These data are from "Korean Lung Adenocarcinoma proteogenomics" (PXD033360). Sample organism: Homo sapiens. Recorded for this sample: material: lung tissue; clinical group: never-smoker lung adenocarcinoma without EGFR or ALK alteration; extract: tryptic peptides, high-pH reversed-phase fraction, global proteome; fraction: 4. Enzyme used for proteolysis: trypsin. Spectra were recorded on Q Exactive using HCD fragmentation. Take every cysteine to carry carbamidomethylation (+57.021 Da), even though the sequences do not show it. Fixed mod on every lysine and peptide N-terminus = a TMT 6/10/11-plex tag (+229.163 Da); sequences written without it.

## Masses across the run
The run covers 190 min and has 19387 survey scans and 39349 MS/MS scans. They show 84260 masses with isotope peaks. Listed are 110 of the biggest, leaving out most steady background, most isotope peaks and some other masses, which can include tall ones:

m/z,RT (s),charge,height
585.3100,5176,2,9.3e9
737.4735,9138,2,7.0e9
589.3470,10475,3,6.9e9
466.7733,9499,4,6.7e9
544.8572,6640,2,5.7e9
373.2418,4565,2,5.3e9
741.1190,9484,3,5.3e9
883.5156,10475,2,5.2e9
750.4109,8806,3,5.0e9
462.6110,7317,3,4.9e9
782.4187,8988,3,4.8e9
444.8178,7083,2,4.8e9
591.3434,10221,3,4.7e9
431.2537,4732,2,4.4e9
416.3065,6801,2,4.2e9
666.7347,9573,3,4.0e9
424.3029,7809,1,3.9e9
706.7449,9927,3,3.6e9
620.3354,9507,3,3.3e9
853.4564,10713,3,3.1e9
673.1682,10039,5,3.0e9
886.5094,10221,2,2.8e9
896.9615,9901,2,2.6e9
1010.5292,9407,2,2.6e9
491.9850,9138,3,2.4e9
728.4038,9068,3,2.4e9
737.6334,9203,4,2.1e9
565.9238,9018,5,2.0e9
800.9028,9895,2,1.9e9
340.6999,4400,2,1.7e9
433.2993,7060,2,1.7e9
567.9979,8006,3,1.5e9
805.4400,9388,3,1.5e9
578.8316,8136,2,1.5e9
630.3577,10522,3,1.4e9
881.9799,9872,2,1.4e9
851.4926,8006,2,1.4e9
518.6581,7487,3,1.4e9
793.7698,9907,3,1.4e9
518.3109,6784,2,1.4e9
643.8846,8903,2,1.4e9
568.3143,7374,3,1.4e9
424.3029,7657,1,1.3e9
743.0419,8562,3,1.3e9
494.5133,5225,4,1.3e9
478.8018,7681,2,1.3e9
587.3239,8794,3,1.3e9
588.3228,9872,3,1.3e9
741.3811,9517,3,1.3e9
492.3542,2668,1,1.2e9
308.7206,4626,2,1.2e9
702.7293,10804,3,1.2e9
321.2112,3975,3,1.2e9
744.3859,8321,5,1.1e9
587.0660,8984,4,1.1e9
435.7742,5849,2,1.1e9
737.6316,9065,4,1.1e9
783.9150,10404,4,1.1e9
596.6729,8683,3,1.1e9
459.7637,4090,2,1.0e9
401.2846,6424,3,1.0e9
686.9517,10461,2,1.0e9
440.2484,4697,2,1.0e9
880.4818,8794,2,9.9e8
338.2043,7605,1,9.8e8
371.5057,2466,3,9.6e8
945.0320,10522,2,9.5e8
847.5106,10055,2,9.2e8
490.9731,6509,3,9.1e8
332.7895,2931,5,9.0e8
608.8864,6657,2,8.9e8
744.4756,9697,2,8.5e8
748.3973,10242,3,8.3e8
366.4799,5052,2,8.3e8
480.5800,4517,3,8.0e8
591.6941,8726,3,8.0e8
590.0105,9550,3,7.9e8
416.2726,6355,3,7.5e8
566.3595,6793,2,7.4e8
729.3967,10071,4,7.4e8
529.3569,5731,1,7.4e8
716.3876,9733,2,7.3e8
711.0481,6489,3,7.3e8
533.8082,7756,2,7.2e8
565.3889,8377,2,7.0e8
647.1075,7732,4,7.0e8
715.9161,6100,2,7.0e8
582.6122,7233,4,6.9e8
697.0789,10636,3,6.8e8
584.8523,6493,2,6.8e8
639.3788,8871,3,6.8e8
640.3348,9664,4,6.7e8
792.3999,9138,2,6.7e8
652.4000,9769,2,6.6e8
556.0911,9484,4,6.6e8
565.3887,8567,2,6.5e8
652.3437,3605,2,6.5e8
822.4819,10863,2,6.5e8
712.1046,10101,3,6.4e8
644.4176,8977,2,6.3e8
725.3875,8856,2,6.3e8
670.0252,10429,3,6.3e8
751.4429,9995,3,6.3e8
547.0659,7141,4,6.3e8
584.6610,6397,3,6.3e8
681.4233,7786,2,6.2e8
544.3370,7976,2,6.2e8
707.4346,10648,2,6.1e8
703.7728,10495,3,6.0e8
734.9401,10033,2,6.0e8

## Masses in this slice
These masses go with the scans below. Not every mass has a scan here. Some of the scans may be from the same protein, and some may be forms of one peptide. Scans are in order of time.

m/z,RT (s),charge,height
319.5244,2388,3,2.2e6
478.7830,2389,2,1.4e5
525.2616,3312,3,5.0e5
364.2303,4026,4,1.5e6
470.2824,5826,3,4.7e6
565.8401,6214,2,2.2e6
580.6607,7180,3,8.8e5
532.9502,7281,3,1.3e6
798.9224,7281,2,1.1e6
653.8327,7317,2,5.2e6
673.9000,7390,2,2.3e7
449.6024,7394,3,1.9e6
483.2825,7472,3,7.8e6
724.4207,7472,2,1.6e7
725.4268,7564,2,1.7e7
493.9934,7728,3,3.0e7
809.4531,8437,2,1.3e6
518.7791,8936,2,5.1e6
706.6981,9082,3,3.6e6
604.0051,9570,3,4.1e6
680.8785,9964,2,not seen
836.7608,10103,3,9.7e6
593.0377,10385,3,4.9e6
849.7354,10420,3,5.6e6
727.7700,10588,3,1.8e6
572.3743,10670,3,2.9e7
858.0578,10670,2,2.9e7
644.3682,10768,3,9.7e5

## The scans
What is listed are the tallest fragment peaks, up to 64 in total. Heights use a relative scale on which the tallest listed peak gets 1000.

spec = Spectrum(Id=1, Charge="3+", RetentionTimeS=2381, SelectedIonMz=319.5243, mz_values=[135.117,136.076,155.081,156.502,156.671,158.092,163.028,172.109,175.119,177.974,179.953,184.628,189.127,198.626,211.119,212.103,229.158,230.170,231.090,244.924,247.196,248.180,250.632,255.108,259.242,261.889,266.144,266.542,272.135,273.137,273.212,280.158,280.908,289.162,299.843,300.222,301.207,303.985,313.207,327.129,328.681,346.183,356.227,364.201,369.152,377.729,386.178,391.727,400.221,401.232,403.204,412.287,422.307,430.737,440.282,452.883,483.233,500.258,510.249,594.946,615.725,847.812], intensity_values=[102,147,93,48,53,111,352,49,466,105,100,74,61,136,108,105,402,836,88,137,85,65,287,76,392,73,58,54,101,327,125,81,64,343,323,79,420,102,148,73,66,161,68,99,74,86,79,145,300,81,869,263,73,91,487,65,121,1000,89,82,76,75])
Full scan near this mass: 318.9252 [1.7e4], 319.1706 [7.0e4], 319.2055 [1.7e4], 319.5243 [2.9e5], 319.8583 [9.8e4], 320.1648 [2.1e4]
Peptide: ARPGGNR (0.99)
Annotation: 175.119 is y1; 289.162 is y2; 346.183 is y3; 403.204 is y4; 500.258 is y5; 250.632 is y5^2+; 328.681 is y6^2+; 301.207 is b1; 229.158 is b2^2+; 391.727 is b6^2+; 158.092 is y1-NH3; 272.135 is y2-NH3; 386.178 is y4-NH3; 483.233 is y5-NH3; 440.282 is b2-NH3; 273.212 is a1; 155.081 is int. PG; 212.103 is int. PGG; 230.170 is cleaved tag

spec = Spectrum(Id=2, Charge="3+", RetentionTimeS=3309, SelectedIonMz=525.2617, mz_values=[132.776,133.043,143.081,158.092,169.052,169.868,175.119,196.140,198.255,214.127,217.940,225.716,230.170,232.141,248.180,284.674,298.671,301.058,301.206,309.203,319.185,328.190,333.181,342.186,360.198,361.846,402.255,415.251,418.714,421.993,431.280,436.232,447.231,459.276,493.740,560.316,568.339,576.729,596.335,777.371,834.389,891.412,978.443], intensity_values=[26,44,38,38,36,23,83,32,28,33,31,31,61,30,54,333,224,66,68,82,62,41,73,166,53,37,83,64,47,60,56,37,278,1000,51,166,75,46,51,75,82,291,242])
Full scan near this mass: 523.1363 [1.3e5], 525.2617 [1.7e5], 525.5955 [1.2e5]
Peptide: ATGHSGGGCISQGR (0.99)
Annotation: 175.119 is y1; 232.141 is y2; 360.198 is y3; 447.231 is y4; 560.316 is y5; 777.371 is y7; 834.389 is y8; 891.412 is y9; 978.443 is y10; 301.206 is b1; 402.255 is b2; 459.276 is b3; 596.335 is b4; 298.671 is b4^2+; 342.186 is b5^2+; 158.092 is y1-NH3; 333.181 is b5-H2O^2+; 418.714 is b8-H2O^2+; 431.280 is a3; 568.339 is a4; 133.043 is imm C(cam); 230.170 is cleaved tag

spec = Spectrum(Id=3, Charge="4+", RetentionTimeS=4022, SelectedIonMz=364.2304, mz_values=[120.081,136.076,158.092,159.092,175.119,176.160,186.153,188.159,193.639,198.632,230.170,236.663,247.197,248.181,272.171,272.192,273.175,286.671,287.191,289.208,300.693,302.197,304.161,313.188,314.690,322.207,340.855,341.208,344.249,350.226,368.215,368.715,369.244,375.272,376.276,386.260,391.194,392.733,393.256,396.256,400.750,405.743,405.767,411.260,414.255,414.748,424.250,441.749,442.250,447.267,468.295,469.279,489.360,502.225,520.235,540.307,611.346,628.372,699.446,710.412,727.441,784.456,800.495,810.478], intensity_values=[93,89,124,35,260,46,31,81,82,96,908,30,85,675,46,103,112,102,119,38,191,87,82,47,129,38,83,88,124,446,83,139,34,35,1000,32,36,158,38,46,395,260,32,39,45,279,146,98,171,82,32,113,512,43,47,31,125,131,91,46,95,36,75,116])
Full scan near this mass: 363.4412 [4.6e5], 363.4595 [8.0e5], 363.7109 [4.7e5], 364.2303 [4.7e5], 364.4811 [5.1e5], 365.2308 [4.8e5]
Peptide: RNGAVTHIK (0.99)
Annotation: 376.276 is y1; 489.360 is y2; 193.639 is b1^2+; 628.372 is b4; 314.690 is b4^2+; 727.441 is b5; 414.748 is b6^2+; 540.307 is b3-NH3; 611.346 is b4-NH3; 710.412 is b5-NH3; 810.478 is b6-H2O; 405.743 is b6-H2O^2+; 699.446 is a5; 230.170 is cleaved tag

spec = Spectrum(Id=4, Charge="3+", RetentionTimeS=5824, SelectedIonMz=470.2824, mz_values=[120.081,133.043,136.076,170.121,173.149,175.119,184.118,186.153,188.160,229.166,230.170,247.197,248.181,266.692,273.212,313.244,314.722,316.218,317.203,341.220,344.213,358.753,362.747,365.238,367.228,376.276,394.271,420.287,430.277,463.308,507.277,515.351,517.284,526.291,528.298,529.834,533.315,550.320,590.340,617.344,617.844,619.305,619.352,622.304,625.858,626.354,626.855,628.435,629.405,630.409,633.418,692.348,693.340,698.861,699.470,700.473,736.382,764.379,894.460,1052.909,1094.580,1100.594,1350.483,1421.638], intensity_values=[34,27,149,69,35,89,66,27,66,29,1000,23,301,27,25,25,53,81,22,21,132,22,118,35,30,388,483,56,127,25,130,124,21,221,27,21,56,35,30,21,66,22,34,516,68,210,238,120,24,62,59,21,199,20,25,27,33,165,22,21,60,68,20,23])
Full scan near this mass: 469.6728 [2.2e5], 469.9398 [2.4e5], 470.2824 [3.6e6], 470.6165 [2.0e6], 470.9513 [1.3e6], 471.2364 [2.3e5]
Peptide: NYDAALRK (0.99)
Annotation: 376.276 is y1; 266.692 is y2^2+; 358.753 is y4^2+; 394.271 is y5^2+; 533.315 is y7^2+; 344.213 is b1; 507.277 is b2; 622.304 is b3; 693.340 is b4; 764.379 is b5; 517.284 is b7^2+; 515.351 is y2-NH3; 628.435 is y3-NH3; 314.722 is y3-NH3^2+; 699.470 is y4-NH3; 316.218 is a1; 736.382 is a5; 136.076 is imm Y; 230.170 is cleaved tag

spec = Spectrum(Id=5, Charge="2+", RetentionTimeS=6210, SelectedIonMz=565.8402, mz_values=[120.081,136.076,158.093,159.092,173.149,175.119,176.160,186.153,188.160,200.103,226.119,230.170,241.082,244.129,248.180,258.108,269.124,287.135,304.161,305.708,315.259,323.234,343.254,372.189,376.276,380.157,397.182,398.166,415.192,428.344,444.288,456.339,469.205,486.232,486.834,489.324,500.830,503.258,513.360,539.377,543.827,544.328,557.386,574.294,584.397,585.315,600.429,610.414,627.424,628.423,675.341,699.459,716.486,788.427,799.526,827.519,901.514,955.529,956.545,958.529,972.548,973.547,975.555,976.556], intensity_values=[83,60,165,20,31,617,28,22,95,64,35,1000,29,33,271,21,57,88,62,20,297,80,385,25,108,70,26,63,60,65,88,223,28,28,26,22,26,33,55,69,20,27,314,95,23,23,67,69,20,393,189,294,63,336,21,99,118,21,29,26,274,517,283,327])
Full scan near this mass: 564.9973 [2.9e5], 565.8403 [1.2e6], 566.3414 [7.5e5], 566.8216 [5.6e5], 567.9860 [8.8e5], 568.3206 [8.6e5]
Peptide: LITAAQER (0.99)
Annotation: 175.119 is y1; 304.161 is y2; 503.258 is y4; 574.294 is y5; 675.341 is y6; 788.427 is y7; 343.254 is b1; 456.339 is b2; 557.386 is b3; 628.423 is b4; 699.459 is b5; 827.519 is b6; 158.093 is y1-NH3; 287.135 is y2-NH3; 415.192 is y3-NH3; 486.232 is y4-NH3; 539.377 is b3-H2O; 610.414 is b4-H2O; 315.259 is a1; 428.344 is a2; 600.429 is a4; 799.526 is a6; 200.103 is int. AQ; 226.119 is int. TAA-H2O; 244.129 is int. TAA; 258.108 is int. QE; 372.189 is int. TAAQ; 230.170 is cleaved tag

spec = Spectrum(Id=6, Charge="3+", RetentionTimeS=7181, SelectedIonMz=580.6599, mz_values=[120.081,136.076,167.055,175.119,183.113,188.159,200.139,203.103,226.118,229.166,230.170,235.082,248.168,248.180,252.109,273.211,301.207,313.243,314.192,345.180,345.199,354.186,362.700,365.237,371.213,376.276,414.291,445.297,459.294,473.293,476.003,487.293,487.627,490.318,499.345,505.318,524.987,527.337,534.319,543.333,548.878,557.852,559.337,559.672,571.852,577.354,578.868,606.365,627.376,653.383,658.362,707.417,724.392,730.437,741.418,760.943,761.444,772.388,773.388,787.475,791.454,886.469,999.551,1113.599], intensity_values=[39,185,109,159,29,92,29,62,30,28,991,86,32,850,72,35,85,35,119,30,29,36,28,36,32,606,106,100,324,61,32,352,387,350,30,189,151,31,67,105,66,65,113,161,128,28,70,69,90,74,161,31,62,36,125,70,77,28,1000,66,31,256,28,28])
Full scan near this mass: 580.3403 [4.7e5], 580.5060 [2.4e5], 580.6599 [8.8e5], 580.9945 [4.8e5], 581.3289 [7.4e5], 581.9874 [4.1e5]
Peptide: ALEDDIINHNK (0.99)
Annotation: 376.276 is y1; 490.318 is y2; 627.376 is y3; 314.192 is y3^2+; 741.418 is y4; 371.213 is y4^2+; 301.207 is b1; 414.291 is b2; 543.333 is b3; 658.362 is b4; 773.388 is b5; 886.469 is b6; 999.551 is b7; 1113.599 is b8; 473.293 is y2-NH3; 724.392 is y4-NH3; 362.700 is y4-NH3^2+; 273.211 is a1; 230.170 is cleaved tag

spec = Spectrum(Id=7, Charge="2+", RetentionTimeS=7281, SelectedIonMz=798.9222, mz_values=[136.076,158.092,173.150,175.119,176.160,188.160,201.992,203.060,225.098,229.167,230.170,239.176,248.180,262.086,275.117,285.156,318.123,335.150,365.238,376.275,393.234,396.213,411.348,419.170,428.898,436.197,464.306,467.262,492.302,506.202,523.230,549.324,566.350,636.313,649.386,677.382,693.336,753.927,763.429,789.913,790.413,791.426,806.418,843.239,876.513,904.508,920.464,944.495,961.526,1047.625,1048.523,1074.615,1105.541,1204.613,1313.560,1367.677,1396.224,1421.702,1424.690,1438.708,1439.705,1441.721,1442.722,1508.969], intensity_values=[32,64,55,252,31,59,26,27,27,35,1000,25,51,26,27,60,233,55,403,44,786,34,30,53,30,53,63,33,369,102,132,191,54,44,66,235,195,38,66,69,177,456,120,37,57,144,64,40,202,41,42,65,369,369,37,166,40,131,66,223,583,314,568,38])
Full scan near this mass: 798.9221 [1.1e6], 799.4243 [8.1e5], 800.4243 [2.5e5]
Peptide: YVGQNIGLSTCR (0.99)
Annotation: 175.119 is y1; 335.150 is y2; 436.197 is y3; 523.230 is y4; 636.313 is y5; 693.336 is y6; 806.418 is y7; 920.464 is y8; 1048.523 is y9; 1105.541 is y10; 1204.613 is y11; 393.234 is b1; 492.302 is b2; 549.324 is b3; 677.382 is b4; 791.426 is b5; 904.508 is b6; 961.526 is b7; 1074.615 is b8; 158.092 is y1-NH3; 318.123 is y2-NH3; 419.170 is y3-NH3; 506.202 is y4-NH3; 944.495 is b7-NH3; 365.238 is a1; 464.306 is a2; 649.386 is a4; 763.429 is a5; 876.513 is a6; 789.913 is parent-H2O^2+; 790.413 is parent-NH3^2+; 262.086 is int. TC; 285.156 is int. VGQ; 136.076 is imm Y; 230.170 is cleaved tag

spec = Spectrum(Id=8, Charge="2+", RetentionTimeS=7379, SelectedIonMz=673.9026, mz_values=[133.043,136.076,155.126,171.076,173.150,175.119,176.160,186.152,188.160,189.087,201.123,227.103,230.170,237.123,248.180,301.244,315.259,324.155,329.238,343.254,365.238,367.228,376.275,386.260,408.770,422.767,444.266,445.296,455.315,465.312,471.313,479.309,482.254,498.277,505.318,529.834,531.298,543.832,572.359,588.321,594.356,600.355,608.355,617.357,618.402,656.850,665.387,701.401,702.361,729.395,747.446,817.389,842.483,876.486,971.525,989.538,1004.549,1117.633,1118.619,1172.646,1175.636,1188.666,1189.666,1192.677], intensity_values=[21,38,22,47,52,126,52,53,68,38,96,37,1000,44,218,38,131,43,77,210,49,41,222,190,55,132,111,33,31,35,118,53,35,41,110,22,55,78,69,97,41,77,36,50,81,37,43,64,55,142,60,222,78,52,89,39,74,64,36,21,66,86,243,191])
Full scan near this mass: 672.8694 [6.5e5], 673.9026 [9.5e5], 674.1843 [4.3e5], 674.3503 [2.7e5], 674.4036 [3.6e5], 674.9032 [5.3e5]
Peptide: LQEELEK (0.55); or LQEEIEK (0.35)
The I/L forms fit the peaks equally well.
Annotation for the leading candidate: 376.275 is y1; 505.318 is y2; 618.402 is y3; 747.446 is y4; 876.486 is y5; 1004.549 is y6; 343.254 is b1; 471.313 is b2; 600.355 is b3; 729.395 is b4; 842.483 is b5; 971.525 is b6; 315.259 is a1; 572.359 is a3; 701.401 is a4; 665.387 is parent-NH3^2+; 230.170 is cleaved tag

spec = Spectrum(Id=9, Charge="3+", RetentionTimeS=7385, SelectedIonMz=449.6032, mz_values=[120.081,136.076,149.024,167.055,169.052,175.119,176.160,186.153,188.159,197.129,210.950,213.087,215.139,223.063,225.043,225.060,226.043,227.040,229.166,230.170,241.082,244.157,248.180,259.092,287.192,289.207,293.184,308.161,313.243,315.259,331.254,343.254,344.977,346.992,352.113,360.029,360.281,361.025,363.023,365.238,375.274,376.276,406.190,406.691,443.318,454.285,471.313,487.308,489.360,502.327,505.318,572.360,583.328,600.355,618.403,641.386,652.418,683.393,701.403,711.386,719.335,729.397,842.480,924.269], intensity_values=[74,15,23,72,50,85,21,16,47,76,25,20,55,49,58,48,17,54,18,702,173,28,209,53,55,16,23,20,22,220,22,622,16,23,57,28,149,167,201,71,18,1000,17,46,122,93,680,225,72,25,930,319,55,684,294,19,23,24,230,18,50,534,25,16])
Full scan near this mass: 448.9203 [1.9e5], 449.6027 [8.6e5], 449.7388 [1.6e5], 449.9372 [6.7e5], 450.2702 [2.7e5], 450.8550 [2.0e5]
Peptide: LQEELEK (0.55); or LQEEIEK (0.35)
The I/L forms fit the peaks equally well.
Annotation for the leading candidate: 376.276 is y1; 505.318 is y2; 618.403 is y3; 343.254 is b1; 471.313 is b2; 600.355 is b3; 729.397 is b4; 842.480 is b5; 487.308 is y2-H2O; 244.157 is y2-H2O^2+; 454.285 is b2-NH3; 583.328 is b3-NH3; 711.386 is b4-H2O; 315.259 is a1; 443.318 is a2; 572.360 is a3; 701.403 is a4; 241.082 is int. EE-H2O; 259.092 is int. EE; 230.170 is cleaved tag

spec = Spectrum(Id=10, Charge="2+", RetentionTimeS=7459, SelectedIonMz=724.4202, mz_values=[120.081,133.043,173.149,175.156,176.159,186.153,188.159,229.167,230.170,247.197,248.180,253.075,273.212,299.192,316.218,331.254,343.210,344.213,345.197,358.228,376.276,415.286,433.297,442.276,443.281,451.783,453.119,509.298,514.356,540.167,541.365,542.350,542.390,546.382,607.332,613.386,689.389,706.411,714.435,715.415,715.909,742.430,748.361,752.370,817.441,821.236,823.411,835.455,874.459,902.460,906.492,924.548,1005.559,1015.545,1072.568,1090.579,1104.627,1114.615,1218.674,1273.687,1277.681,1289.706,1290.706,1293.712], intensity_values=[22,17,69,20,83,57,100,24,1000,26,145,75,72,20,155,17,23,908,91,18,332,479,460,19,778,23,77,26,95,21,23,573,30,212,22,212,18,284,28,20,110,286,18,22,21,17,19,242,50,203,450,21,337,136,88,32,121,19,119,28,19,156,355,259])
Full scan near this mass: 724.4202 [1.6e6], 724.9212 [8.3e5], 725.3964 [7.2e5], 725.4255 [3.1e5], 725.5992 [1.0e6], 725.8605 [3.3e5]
Peptide: NVVAECLGK (0.99)
Annotation: 376.276 is y1; 433.297 is y2; 546.382 is y3; 706.411 is y4; 835.455 is y5; 906.492 is y6; 1005.559 is y7; 1104.627 is y8; 344.213 is b1; 443.281 is b2; 542.350 is b3; 613.386 is b4; 742.430 is b5; 902.460 is b6; 1015.545 is b7; 1072.568 is b8; 689.389 is y4-NH3; 345.197 is y4-NH3^2+; 817.441 is y5-H2O; 316.218 is a1; 415.286 is a2; 514.356 is a3; 714.435 is a5; 715.415 is parent-H2O^2+; 715.909 is parent-NH3^2+; 133.043 is imm C(cam); 230.170 is cleaved tag

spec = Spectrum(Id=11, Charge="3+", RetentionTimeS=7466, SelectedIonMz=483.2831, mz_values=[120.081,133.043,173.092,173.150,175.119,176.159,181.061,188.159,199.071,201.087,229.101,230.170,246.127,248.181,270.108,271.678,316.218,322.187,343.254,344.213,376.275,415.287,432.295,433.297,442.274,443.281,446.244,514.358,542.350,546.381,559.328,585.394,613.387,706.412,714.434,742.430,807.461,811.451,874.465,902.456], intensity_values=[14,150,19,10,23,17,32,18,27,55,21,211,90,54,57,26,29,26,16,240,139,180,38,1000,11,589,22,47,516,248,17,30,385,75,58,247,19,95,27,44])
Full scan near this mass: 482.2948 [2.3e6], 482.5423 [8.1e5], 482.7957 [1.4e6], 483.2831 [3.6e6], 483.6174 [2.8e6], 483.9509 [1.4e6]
The same neutral mass as scan 10, in a different charge state and at about the same time. The peaks in common include scan 10's b3, b4, b5, b6, y1, y2, y3 and y4.
Peptide: NVVAECLGK (0.99)
Annotation: 376.275 is y1; 433.297 is y2; 546.381 is y3; 706.412 is y4; 344.213 is b1; 443.281 is b2; 542.350 is b3; 613.387 is b4; 742.430 is b5; 902.456 is b6; 316.218 is a1; 415.287 is a2; 514.358 is a3; 585.394 is a4; 714.434 is a5; 874.465 is a6; 173.092 is int. AE-CO; 201.087 is int. AE; 133.043 is imm C(cam); 230.170 is cleaved tag

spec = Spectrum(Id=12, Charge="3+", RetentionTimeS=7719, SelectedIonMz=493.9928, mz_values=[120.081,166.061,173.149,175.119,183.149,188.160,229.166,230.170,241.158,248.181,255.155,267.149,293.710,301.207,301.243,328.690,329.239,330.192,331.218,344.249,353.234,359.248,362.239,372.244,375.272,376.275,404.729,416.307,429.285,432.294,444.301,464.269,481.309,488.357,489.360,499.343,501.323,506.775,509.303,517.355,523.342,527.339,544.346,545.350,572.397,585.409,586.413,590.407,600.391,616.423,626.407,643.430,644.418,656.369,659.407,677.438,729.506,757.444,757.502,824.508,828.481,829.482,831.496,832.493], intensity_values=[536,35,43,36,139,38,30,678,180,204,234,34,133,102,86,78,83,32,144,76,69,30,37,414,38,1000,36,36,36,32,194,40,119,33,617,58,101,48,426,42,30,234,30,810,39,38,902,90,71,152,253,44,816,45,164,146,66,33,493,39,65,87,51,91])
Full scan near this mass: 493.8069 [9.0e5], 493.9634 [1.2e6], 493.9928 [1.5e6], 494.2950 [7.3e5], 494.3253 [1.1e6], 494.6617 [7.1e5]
Peptide: TLTVLHPLK (0.99)
Annotation: 376.275 is y1; 489.360 is y2; 586.413 is y3; 293.710 is y3^2+; 362.239 is y4^2+; 331.218 is b1; 444.301 is b2; 545.350 is b3; 644.418 is b4; 757.502 is b5; 359.248 is y1-NH3; 527.339 is b3-H2O; 626.407 is b4-H2O; 416.307 is a2; 517.355 is a3; 616.423 is a4; 729.506 is a5; 230.170 is cleaved tag
Another precursor seems to contribute: AAHFFSTLK, charge 3, m/z 493.96; its peaks: 372.244 is b2; 509.303 is b3; 590.407 is y3; 656.369 is b4; 677.438 is y4; 824.508 is y5

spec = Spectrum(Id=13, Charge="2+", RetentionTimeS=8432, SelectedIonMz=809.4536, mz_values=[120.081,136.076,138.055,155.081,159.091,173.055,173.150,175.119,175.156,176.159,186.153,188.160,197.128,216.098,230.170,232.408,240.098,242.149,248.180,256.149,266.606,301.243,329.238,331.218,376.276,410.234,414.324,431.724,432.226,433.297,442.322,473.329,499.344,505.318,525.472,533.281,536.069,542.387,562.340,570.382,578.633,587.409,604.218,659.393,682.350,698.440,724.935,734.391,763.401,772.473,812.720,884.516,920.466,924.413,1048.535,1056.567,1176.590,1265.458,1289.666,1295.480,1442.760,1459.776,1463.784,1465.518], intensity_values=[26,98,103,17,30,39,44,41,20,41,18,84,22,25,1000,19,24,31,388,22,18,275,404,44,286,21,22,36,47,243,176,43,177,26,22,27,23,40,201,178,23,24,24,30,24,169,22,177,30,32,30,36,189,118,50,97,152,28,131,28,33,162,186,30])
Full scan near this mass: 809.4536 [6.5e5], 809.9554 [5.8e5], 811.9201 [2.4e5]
Peptide: VLGAQWGDEGK (0.99)
Annotation: 376.276 is y1; 433.297 is y2; 562.340 is y3; 734.391 is y5; 920.466 is y6; 1048.535 is y7; 1176.590 is y9; 1289.666 is y10; 329.238 is b1; 442.322 is b2; 499.344 is b3; 570.382 is b4; 698.440 is b5; 884.516 is b6; 1056.567 is b8; 301.243 is a1; 414.324 is a2; 542.387 is a4; 173.055 is int. GD; 242.149 is int. LGA; 159.091 is imm W; 230.170 is cleaved tag

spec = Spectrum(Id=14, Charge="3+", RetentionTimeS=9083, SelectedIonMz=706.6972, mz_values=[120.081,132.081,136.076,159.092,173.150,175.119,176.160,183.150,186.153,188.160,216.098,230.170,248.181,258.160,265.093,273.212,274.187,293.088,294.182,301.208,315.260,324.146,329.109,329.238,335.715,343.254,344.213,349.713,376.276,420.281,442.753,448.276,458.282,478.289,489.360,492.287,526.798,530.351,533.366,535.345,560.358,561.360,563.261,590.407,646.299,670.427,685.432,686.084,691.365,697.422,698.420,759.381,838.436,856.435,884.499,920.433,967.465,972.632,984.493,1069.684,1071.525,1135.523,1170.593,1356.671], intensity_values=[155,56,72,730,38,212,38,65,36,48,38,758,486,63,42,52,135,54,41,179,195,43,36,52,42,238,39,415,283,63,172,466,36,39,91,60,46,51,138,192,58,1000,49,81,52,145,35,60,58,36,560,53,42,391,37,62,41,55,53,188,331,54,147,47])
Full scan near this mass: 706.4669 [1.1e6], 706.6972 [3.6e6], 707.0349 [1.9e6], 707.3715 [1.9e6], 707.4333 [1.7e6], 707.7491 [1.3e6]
Peptide: AFIHWVSQPLM(ox)CEVR (0.99)
Annotation: 175.119 is y1; 274.187 is y2; 563.261 is y4; 920.433 is y7; 1135.523 is y9; 301.208 is b1; 448.276 is b2; 561.360 is b3; 698.420 is b4; 349.713 is b4^2+; 884.499 is b5; 442.753 is b5^2+; 492.287 is b6^2+; 646.299 is y5-CH4SO; 759.381 is y6-CH4SO; 856.435 is y7-CH4SO; 984.493 is y8-CH4SO; 1071.525 is y9-CH4SO; 1170.593 is y10-CH4SO; 1356.671 is y11-CH4SO; 526.798 is b7-H2O^2+; 273.212 is a1; 420.281 is a2; 533.366 is a3; 670.427 is a4; 216.098 is int. SQ; 324.146 is int. HW; 120.081 is imm F; 159.092 is imm W; 230.170 is cleaved tag

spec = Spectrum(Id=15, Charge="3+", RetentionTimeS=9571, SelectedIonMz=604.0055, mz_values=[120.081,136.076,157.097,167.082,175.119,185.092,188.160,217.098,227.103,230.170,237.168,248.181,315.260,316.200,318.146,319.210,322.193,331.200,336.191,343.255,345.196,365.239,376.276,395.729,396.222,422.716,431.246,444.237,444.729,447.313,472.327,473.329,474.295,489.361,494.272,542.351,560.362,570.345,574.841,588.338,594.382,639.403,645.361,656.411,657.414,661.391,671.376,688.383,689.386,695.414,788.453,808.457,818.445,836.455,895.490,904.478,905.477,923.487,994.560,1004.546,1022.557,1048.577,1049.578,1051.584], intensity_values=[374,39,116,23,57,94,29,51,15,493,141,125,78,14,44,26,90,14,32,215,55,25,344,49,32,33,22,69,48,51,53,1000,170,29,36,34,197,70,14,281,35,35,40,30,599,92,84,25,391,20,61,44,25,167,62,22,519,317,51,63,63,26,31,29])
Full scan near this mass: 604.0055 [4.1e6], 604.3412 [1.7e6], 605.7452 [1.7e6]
Peptide: IMNTFSVMPSPK (0.99)
Annotation: 376.276 is y1; 473.329 is y2; 237.168 is y2^2+; 560.362 is y3; 657.414 is y4; 788.453 is y5; 343.255 is b1; 474.295 is b2; 588.338 is b3; 689.386 is b4; 836.455 is b5; 923.487 is b6; 1022.557 is b7; 542.351 is y3-H2O; 639.403 is y4-H2O; 671.376 is b4-H2O; 818.445 is b5-H2O; 905.477 is b6-H2O; 1004.546 is b7-H2O; 315.260 is a1; 661.391 is a4; 808.457 is a5; 895.490 is a6; 994.560 is a7; 157.097 is int. PS-CO; 167.082 is int. PS-H2O; 185.092 is int. PS; 318.146 is int. SVM; 120.081 is imm F; 230.170 is cleaved tag

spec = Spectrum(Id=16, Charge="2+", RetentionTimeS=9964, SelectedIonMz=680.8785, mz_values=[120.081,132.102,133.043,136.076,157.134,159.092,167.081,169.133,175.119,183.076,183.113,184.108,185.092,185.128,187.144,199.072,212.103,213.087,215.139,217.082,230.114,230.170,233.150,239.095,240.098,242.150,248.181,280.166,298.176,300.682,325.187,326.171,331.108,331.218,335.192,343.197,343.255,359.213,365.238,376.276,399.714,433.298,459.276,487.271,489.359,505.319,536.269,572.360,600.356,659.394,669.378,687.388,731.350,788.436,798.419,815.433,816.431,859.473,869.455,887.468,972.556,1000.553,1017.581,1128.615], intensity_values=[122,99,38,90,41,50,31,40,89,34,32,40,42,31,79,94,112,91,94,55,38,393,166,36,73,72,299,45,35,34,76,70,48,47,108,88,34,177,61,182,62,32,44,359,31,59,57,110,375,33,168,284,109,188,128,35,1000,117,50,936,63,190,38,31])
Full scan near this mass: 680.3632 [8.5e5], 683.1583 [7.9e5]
Peptide: EQLSEALQTI (0.99)
Annotation: 132.102 is y1; 233.150 is y2; 359.213 is b1; 487.271 is b2; 600.356 is b3; 687.388 is b4; 816.431 is b5; 887.468 is b6; 1000.553 is b7; 1128.615 is b8; 215.139 is y2-H2O; 343.197 is y3-H2O; 669.378 is b4-H2O; 798.419 is b5-H2O; 869.455 is b6-H2O; 331.218 is a1; 459.276 is a2; 572.360 is a3; 659.394 is a4; 788.436 is a5; 859.473 is a6; 972.556 is a7; 157.134 is int. AL-CO; 185.128 is int. AL; 199.072 is int. SE-H2O; 212.103 is int. QT-H2O; 217.082 is int. SE; 230.114 is int. QT; 242.150 is int. QL; 230.170 is cleaved tag

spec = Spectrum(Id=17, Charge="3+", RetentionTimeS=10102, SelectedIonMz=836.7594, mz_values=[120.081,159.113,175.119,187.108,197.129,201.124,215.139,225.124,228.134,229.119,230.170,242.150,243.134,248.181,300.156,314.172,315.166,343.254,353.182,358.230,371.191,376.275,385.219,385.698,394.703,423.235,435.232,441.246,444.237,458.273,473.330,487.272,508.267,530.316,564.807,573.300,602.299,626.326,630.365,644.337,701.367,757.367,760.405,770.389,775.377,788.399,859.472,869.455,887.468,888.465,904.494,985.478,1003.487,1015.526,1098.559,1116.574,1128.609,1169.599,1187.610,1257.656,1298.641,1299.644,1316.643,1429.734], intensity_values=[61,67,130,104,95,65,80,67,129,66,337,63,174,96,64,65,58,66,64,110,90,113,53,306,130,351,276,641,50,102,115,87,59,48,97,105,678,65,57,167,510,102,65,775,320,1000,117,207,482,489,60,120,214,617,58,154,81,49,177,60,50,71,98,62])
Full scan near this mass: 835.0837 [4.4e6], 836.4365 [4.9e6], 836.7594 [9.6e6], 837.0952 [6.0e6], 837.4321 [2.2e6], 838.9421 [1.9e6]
Peptide: QEDVSVQLEALDIM(ox)ADMLSR (0.60); or QEDVSVQLEALDIMADM(ox)LSR (0.35)
The fragments leave the site open.
Annotation for the leading candidate: 175.119 is y1; 358.230 is b1; 487.272 is b2; 602.299 is b3; 701.367 is b4; 788.399 is b5; 887.468 is b6; 1015.526 is b7; 1128.609 is b8; 1257.656 is b9; 775.377 is y7-CH4SO; 888.465 is y8-CH4SO; 1003.487 is y9-CH4SO; 1116.574 is y10-CH4SO; 1187.610 is y11-CH4SO; 1429.734 is y13-CH4SO; 770.389 is b5-H2O; 869.455 is b6-H2O; 760.405 is a5; 859.472 is a6; 159.113 is int. VS-CO; 187.108 is int. VS; 201.124 is int. LS; 215.139 is int. LE-CO; 225.124 is int. LE-H2O; 228.134 is int. VQ; 229.119 is int. LD; 242.150 is int. QL; 243.134 is int. LE; 300.156 is int. ALD; 314.172 is int. LEA; 315.166 is int. SVQ; 353.182 is int. QLE-H2O; 371.191 is int. QLE; 230.170 is cleaved tag

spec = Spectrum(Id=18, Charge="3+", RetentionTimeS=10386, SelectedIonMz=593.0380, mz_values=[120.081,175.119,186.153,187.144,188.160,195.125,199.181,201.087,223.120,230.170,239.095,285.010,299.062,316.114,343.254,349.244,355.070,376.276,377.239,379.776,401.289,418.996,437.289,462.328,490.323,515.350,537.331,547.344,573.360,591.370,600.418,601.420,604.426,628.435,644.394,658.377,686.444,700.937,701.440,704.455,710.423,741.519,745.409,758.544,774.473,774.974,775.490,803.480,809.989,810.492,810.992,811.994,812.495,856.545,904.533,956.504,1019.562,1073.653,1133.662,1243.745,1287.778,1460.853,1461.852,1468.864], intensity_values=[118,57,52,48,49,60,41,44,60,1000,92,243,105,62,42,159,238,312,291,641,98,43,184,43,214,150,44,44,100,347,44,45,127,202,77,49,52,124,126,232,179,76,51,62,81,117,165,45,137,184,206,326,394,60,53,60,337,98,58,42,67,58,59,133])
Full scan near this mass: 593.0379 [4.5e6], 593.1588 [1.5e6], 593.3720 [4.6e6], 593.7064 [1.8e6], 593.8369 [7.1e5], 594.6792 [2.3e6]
Peptide: FLTLAEDILRK (0.99)
Annotation: 376.276 is y1; 758.544 is y4; 379.776 is y4^2+; 437.289 is y5^2+; 1073.653 is y7; 537.331 is y7^2+; 1287.778 is y9; 644.394 is y9^2+; 700.937 is y10^2+; 377.239 is b1; 490.323 is b2; 591.370 is b3; 704.455 is b4; 775.490 is b5; 904.533 is b6; 1019.562 is b7; 515.350 is y2-NH3; 628.435 is y3-NH3; 741.519 is y4-NH3; 856.545 is y5-NH3; 573.360 is b3-H2O; 686.444 is b4-H2O; 349.244 is a1; 462.328 is a2; 201.087 is int. AE; 316.114 is int. AED; 120.081 is imm F; 230.170 is cleaved tag; 701.440 is y10^2+ M+1

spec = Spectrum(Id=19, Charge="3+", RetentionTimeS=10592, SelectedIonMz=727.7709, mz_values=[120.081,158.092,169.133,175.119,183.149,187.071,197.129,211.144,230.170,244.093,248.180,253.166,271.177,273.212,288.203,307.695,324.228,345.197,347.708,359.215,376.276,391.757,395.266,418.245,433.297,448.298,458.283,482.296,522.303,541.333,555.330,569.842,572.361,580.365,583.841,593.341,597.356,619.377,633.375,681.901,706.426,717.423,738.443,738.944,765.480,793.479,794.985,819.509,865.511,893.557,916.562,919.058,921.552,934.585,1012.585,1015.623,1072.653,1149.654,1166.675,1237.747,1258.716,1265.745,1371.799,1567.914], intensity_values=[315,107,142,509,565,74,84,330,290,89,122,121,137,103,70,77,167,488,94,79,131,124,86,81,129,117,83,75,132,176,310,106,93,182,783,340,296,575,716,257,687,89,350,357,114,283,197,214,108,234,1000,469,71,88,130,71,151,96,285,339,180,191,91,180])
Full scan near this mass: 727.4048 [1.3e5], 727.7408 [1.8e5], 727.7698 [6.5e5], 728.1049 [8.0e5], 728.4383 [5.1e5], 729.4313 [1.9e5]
Peptide: DLRPVLGEGVPILASFLR (0.99)
Annotation: 175.119 is y1; 288.203 is y2; 522.303 is y4; 593.341 is y5; 706.426 is y6; 819.509 is y7; 916.562 is y8; 1015.623 is y9; 1072.653 is y10; 1258.716 is y12; 1371.799 is y13; 1567.914 is y15; 919.058 is y17^2+; 345.197 is b1; 458.283 is b2; 307.695 is b3^2+; 555.330 is b8^2+; 1166.675 is b9; 583.841 is b9^2+; 1265.745 is b10; 633.375 is b10^2+; 681.901 is b11^2+; 738.443 is b12^2+; 794.985 is b13^2+; 158.092 is y1-NH3; 271.177 is y2-NH3; 418.245 is y3-NH3; 597.356 is b3-NH3; 347.708 is b4-NH3^2+; 793.479 is b5-NH3; 482.296 is b7-NH3^2+; 1149.654 is b9-NH3; 865.511 is b15-NH3^2+; 1237.747 is a10; 169.133 is int. PV-CO; 183.149 is int. PI-CO; 187.071 is int. GE; 197.129 is int. PV; 211.144 is int. PI; 244.093 is int. GEG; 324.228 is int. PIL; 395.266 is int. PILA; 120.081 is imm F; 230.170 is cleaved tag; 738.944 is b12^2+ M+1

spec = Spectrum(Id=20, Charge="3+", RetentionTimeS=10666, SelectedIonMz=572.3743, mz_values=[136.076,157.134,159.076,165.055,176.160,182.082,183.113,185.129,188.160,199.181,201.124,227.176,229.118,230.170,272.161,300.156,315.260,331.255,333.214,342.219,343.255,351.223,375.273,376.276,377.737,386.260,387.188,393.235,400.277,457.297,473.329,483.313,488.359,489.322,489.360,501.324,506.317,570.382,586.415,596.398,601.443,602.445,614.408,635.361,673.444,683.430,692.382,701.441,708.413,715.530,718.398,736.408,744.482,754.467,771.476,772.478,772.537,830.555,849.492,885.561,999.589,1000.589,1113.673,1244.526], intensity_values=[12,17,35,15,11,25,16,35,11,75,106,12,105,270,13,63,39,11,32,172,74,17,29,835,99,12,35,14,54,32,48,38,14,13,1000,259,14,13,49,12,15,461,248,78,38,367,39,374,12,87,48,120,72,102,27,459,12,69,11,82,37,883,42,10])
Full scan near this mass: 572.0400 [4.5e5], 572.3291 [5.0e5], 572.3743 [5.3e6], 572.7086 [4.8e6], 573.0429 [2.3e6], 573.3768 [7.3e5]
Peptide: LGTLSALDILIK (0.99)
Annotation: 376.276 is y1; 489.360 is y2; 602.445 is y3; 715.530 is y4; 830.555 is y5; 343.255 is b1; 400.277 is b2; 501.324 is b3; 614.408 is b4; 701.441 is b5; 772.478 is b6; 885.561 is b7; 1000.589 is b8; 1113.673 is b9; 483.313 is b3-H2O; 596.398 is b4-H2O; 683.430 is b5-H2O; 754.467 is b6-H2O; 315.260 is a1; 473.329 is a3; 586.415 is a4; 673.444 is a5; 744.482 is a6; 157.134 is int. AL-CO; 159.076 is int. GT; 183.113 is int. LS-H2O; 185.129 is int. AL; 199.181 is int. IL-CO; 201.124 is int. LS; 227.176 is int. IL; 229.118 is int. LD; 272.161 is int. GTL; 300.156 is int. ALD; 387.188 is int. SALD; 230.170 is cleaved tag

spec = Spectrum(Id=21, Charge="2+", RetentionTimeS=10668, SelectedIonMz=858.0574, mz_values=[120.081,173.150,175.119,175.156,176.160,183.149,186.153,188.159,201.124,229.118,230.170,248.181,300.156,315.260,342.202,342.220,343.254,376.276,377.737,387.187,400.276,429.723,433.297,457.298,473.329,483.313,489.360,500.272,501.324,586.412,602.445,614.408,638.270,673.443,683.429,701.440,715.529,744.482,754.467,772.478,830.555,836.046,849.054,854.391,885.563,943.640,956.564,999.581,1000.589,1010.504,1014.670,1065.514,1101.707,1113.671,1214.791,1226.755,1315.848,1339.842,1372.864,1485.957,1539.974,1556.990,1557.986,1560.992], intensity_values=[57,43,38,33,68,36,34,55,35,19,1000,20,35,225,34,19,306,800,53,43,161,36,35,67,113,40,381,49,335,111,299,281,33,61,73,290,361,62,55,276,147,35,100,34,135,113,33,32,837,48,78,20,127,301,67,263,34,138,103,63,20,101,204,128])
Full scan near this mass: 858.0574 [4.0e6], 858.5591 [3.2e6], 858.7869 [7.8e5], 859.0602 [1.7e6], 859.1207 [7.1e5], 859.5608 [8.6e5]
The same neutral mass as scan 20, at another charge and at about the same time. Recurring here: scan 20's b7, b8, b9, y1, y2, y3, y4 and y5.
Peptide: LGTLSALDILIK (0.99)
Annotation: 376.276 is y1; 489.360 is y2; 602.445 is y3; 715.529 is y4; 830.555 is y5; 943.640 is y6; 1014.670 is y7; 1101.707 is y8; 1214.791 is y9; 1315.848 is y10; 1372.864 is y11; 343.254 is b1; 400.276 is b2; 501.324 is b3; 614.408 is b4; 701.440 is b5; 772.478 is b6; 885.563 is b7; 1000.589 is b8; 1113.671 is b9; 1226.755 is b10; 1339.842 is b11; 483.313 is b3-H2O; 683.429 is b5-H2O; 754.467 is b6-H2O; 315.260 is a1; 473.329 is a3; 586.412 is a4; 673.443 is a5; 744.482 is a6; 849.054 is parent-H2O^2+; 201.124 is int. LS; 229.118 is int. LD; 300.156 is int. ALD; 342.202 is int. LDI; 387.187 is int. SALD; 230.170 is cleaved tag

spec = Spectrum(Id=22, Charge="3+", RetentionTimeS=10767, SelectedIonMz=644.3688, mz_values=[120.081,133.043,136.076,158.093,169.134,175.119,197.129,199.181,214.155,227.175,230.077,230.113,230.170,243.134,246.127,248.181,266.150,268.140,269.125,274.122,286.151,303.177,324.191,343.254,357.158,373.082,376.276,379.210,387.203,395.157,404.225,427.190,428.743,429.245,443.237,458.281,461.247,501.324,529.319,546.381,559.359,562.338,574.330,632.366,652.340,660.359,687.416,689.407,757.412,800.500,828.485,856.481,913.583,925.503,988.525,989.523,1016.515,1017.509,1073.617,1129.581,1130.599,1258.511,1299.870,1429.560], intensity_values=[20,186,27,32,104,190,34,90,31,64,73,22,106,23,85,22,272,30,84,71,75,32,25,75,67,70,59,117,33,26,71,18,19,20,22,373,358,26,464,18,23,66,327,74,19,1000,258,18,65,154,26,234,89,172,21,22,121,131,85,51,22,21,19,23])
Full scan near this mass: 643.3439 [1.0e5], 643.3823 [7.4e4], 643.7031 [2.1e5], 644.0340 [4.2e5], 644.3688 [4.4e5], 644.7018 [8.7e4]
Peptide: LDAMPVCLLLLGTQR selected as M+2 (0.99)
Annotation: 175.119 is y1; 303.177 is y2; 404.225 is y3; 461.247 is y4; 574.330 is y5; 687.416 is y6; 800.500 is y7; 913.583 is y8; 1073.617 is y9; 343.254 is b1; 458.281 is b2; 529.319 is b3; 660.359 is b4; 757.412 is b5; 856.481 is b6; 1016.515 is b7; 158.093 is y1-NH3; 286.151 is y2-NH3; 387.203 is y3-NH3; 443.237 is y4-H2O; 501.324 is a3; 632.366 is a4; 828.485 is a6; 169.134 is int. PV-CO; 197.129 is int. PV; 199.181 is int. LL-CO; 227.175 is int. LL; 230.113 is int. TQ; 246.127 is int. CL-CO; 274.122 is int. CL; 357.158 is int. PVC; 133.043 is imm C(cam); 230.170 is cleaved tag

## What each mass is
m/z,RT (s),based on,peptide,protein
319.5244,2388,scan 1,ARPGGNR,ADSS2
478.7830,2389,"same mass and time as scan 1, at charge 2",ARPGGNR,ADSS2
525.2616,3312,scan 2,ATGHSGGGCISQGR,FN3KRP
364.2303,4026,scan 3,RNGAVTHIK,PTPN11
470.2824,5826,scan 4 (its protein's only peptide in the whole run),NYDAALRK,UTP4 (rests on one peptide)
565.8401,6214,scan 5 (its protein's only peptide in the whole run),LITAAQER,MON1B (rests on one peptide)
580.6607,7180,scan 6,ALEDDIINHNK,DST
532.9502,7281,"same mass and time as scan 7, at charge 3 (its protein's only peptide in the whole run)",YVGQNIGLSTCR,NMRAL1 (rests on one peptide)
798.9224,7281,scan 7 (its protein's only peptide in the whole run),YVGQNIGLSTCR,NMRAL1 (rests on one peptide)
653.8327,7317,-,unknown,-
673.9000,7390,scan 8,LQEELEK (I or L uncertain),DST (or a close relative)
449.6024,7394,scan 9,LQEELEK (I or L uncertain),DST (or a close relative)
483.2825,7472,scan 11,NVVAECLGK,CAND1
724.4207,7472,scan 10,NVVAECLGK,CAND1
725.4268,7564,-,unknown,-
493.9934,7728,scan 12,TLTVLHPLK,YIPF5
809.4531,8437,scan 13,VLGAQWGDEGK,ADSS2 (or a close relative)
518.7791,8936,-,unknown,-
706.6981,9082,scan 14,AFIHWVSQPLM(ox)CEVR,QARS1
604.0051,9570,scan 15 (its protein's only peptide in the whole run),IMNTFSVMPSPK,TUBB2A (or a close relative) (rests on one peptide)
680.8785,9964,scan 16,EQLSEALQTI,DST
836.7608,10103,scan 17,QEDVSVQLEALDIM(ox)ADMLSR (site uncertain),CAND1
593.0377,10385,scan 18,FLTLAEDILRK,RAB10
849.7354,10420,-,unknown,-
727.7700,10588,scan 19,DLRPVLGEGVPILASFLR,CAND1
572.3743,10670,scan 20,LGTLSALDILIK,CAND1
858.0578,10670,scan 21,LGTLSALDILIK,CAND1
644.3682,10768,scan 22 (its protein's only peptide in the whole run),LDAMPVCLLLLGTQR selected as M+2,MON1B (rests on one peptide)

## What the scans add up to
- Scans 1 and 13: 2 peptides of Adenylosuccinate synthetase isozyme 2 (ADSS2, P30520). These scans cover residues 23-29 and 33-43 of its 456 residues. 1 of the peptides could also come from a close relative.
- Scans 5 and 22: 2 peptides of Vacuolar fusion protein MON1 homolog B (MON1B, Q7L1V2). These scans cover residues 284-291 and 343-357 of its 547 residues.
- Scans 6, 8, 9 and 16: 3 peptides of Dystonin (DST, Q03001). These scans cover residues 1486-1495, 3921-3927 and 5546-5556 of its 7570 residues. 1 of the peptides could also come from a close relative.
- Scans 10, 11, 17, 19, 20 and 21: 4 peptides of Cullin-associated NEDD8-dissociated protein 1 (CAND1, Q86VP6). These scans cover residues 145-164, 643-660, 668-679 and 949-957 of its 1230 residues.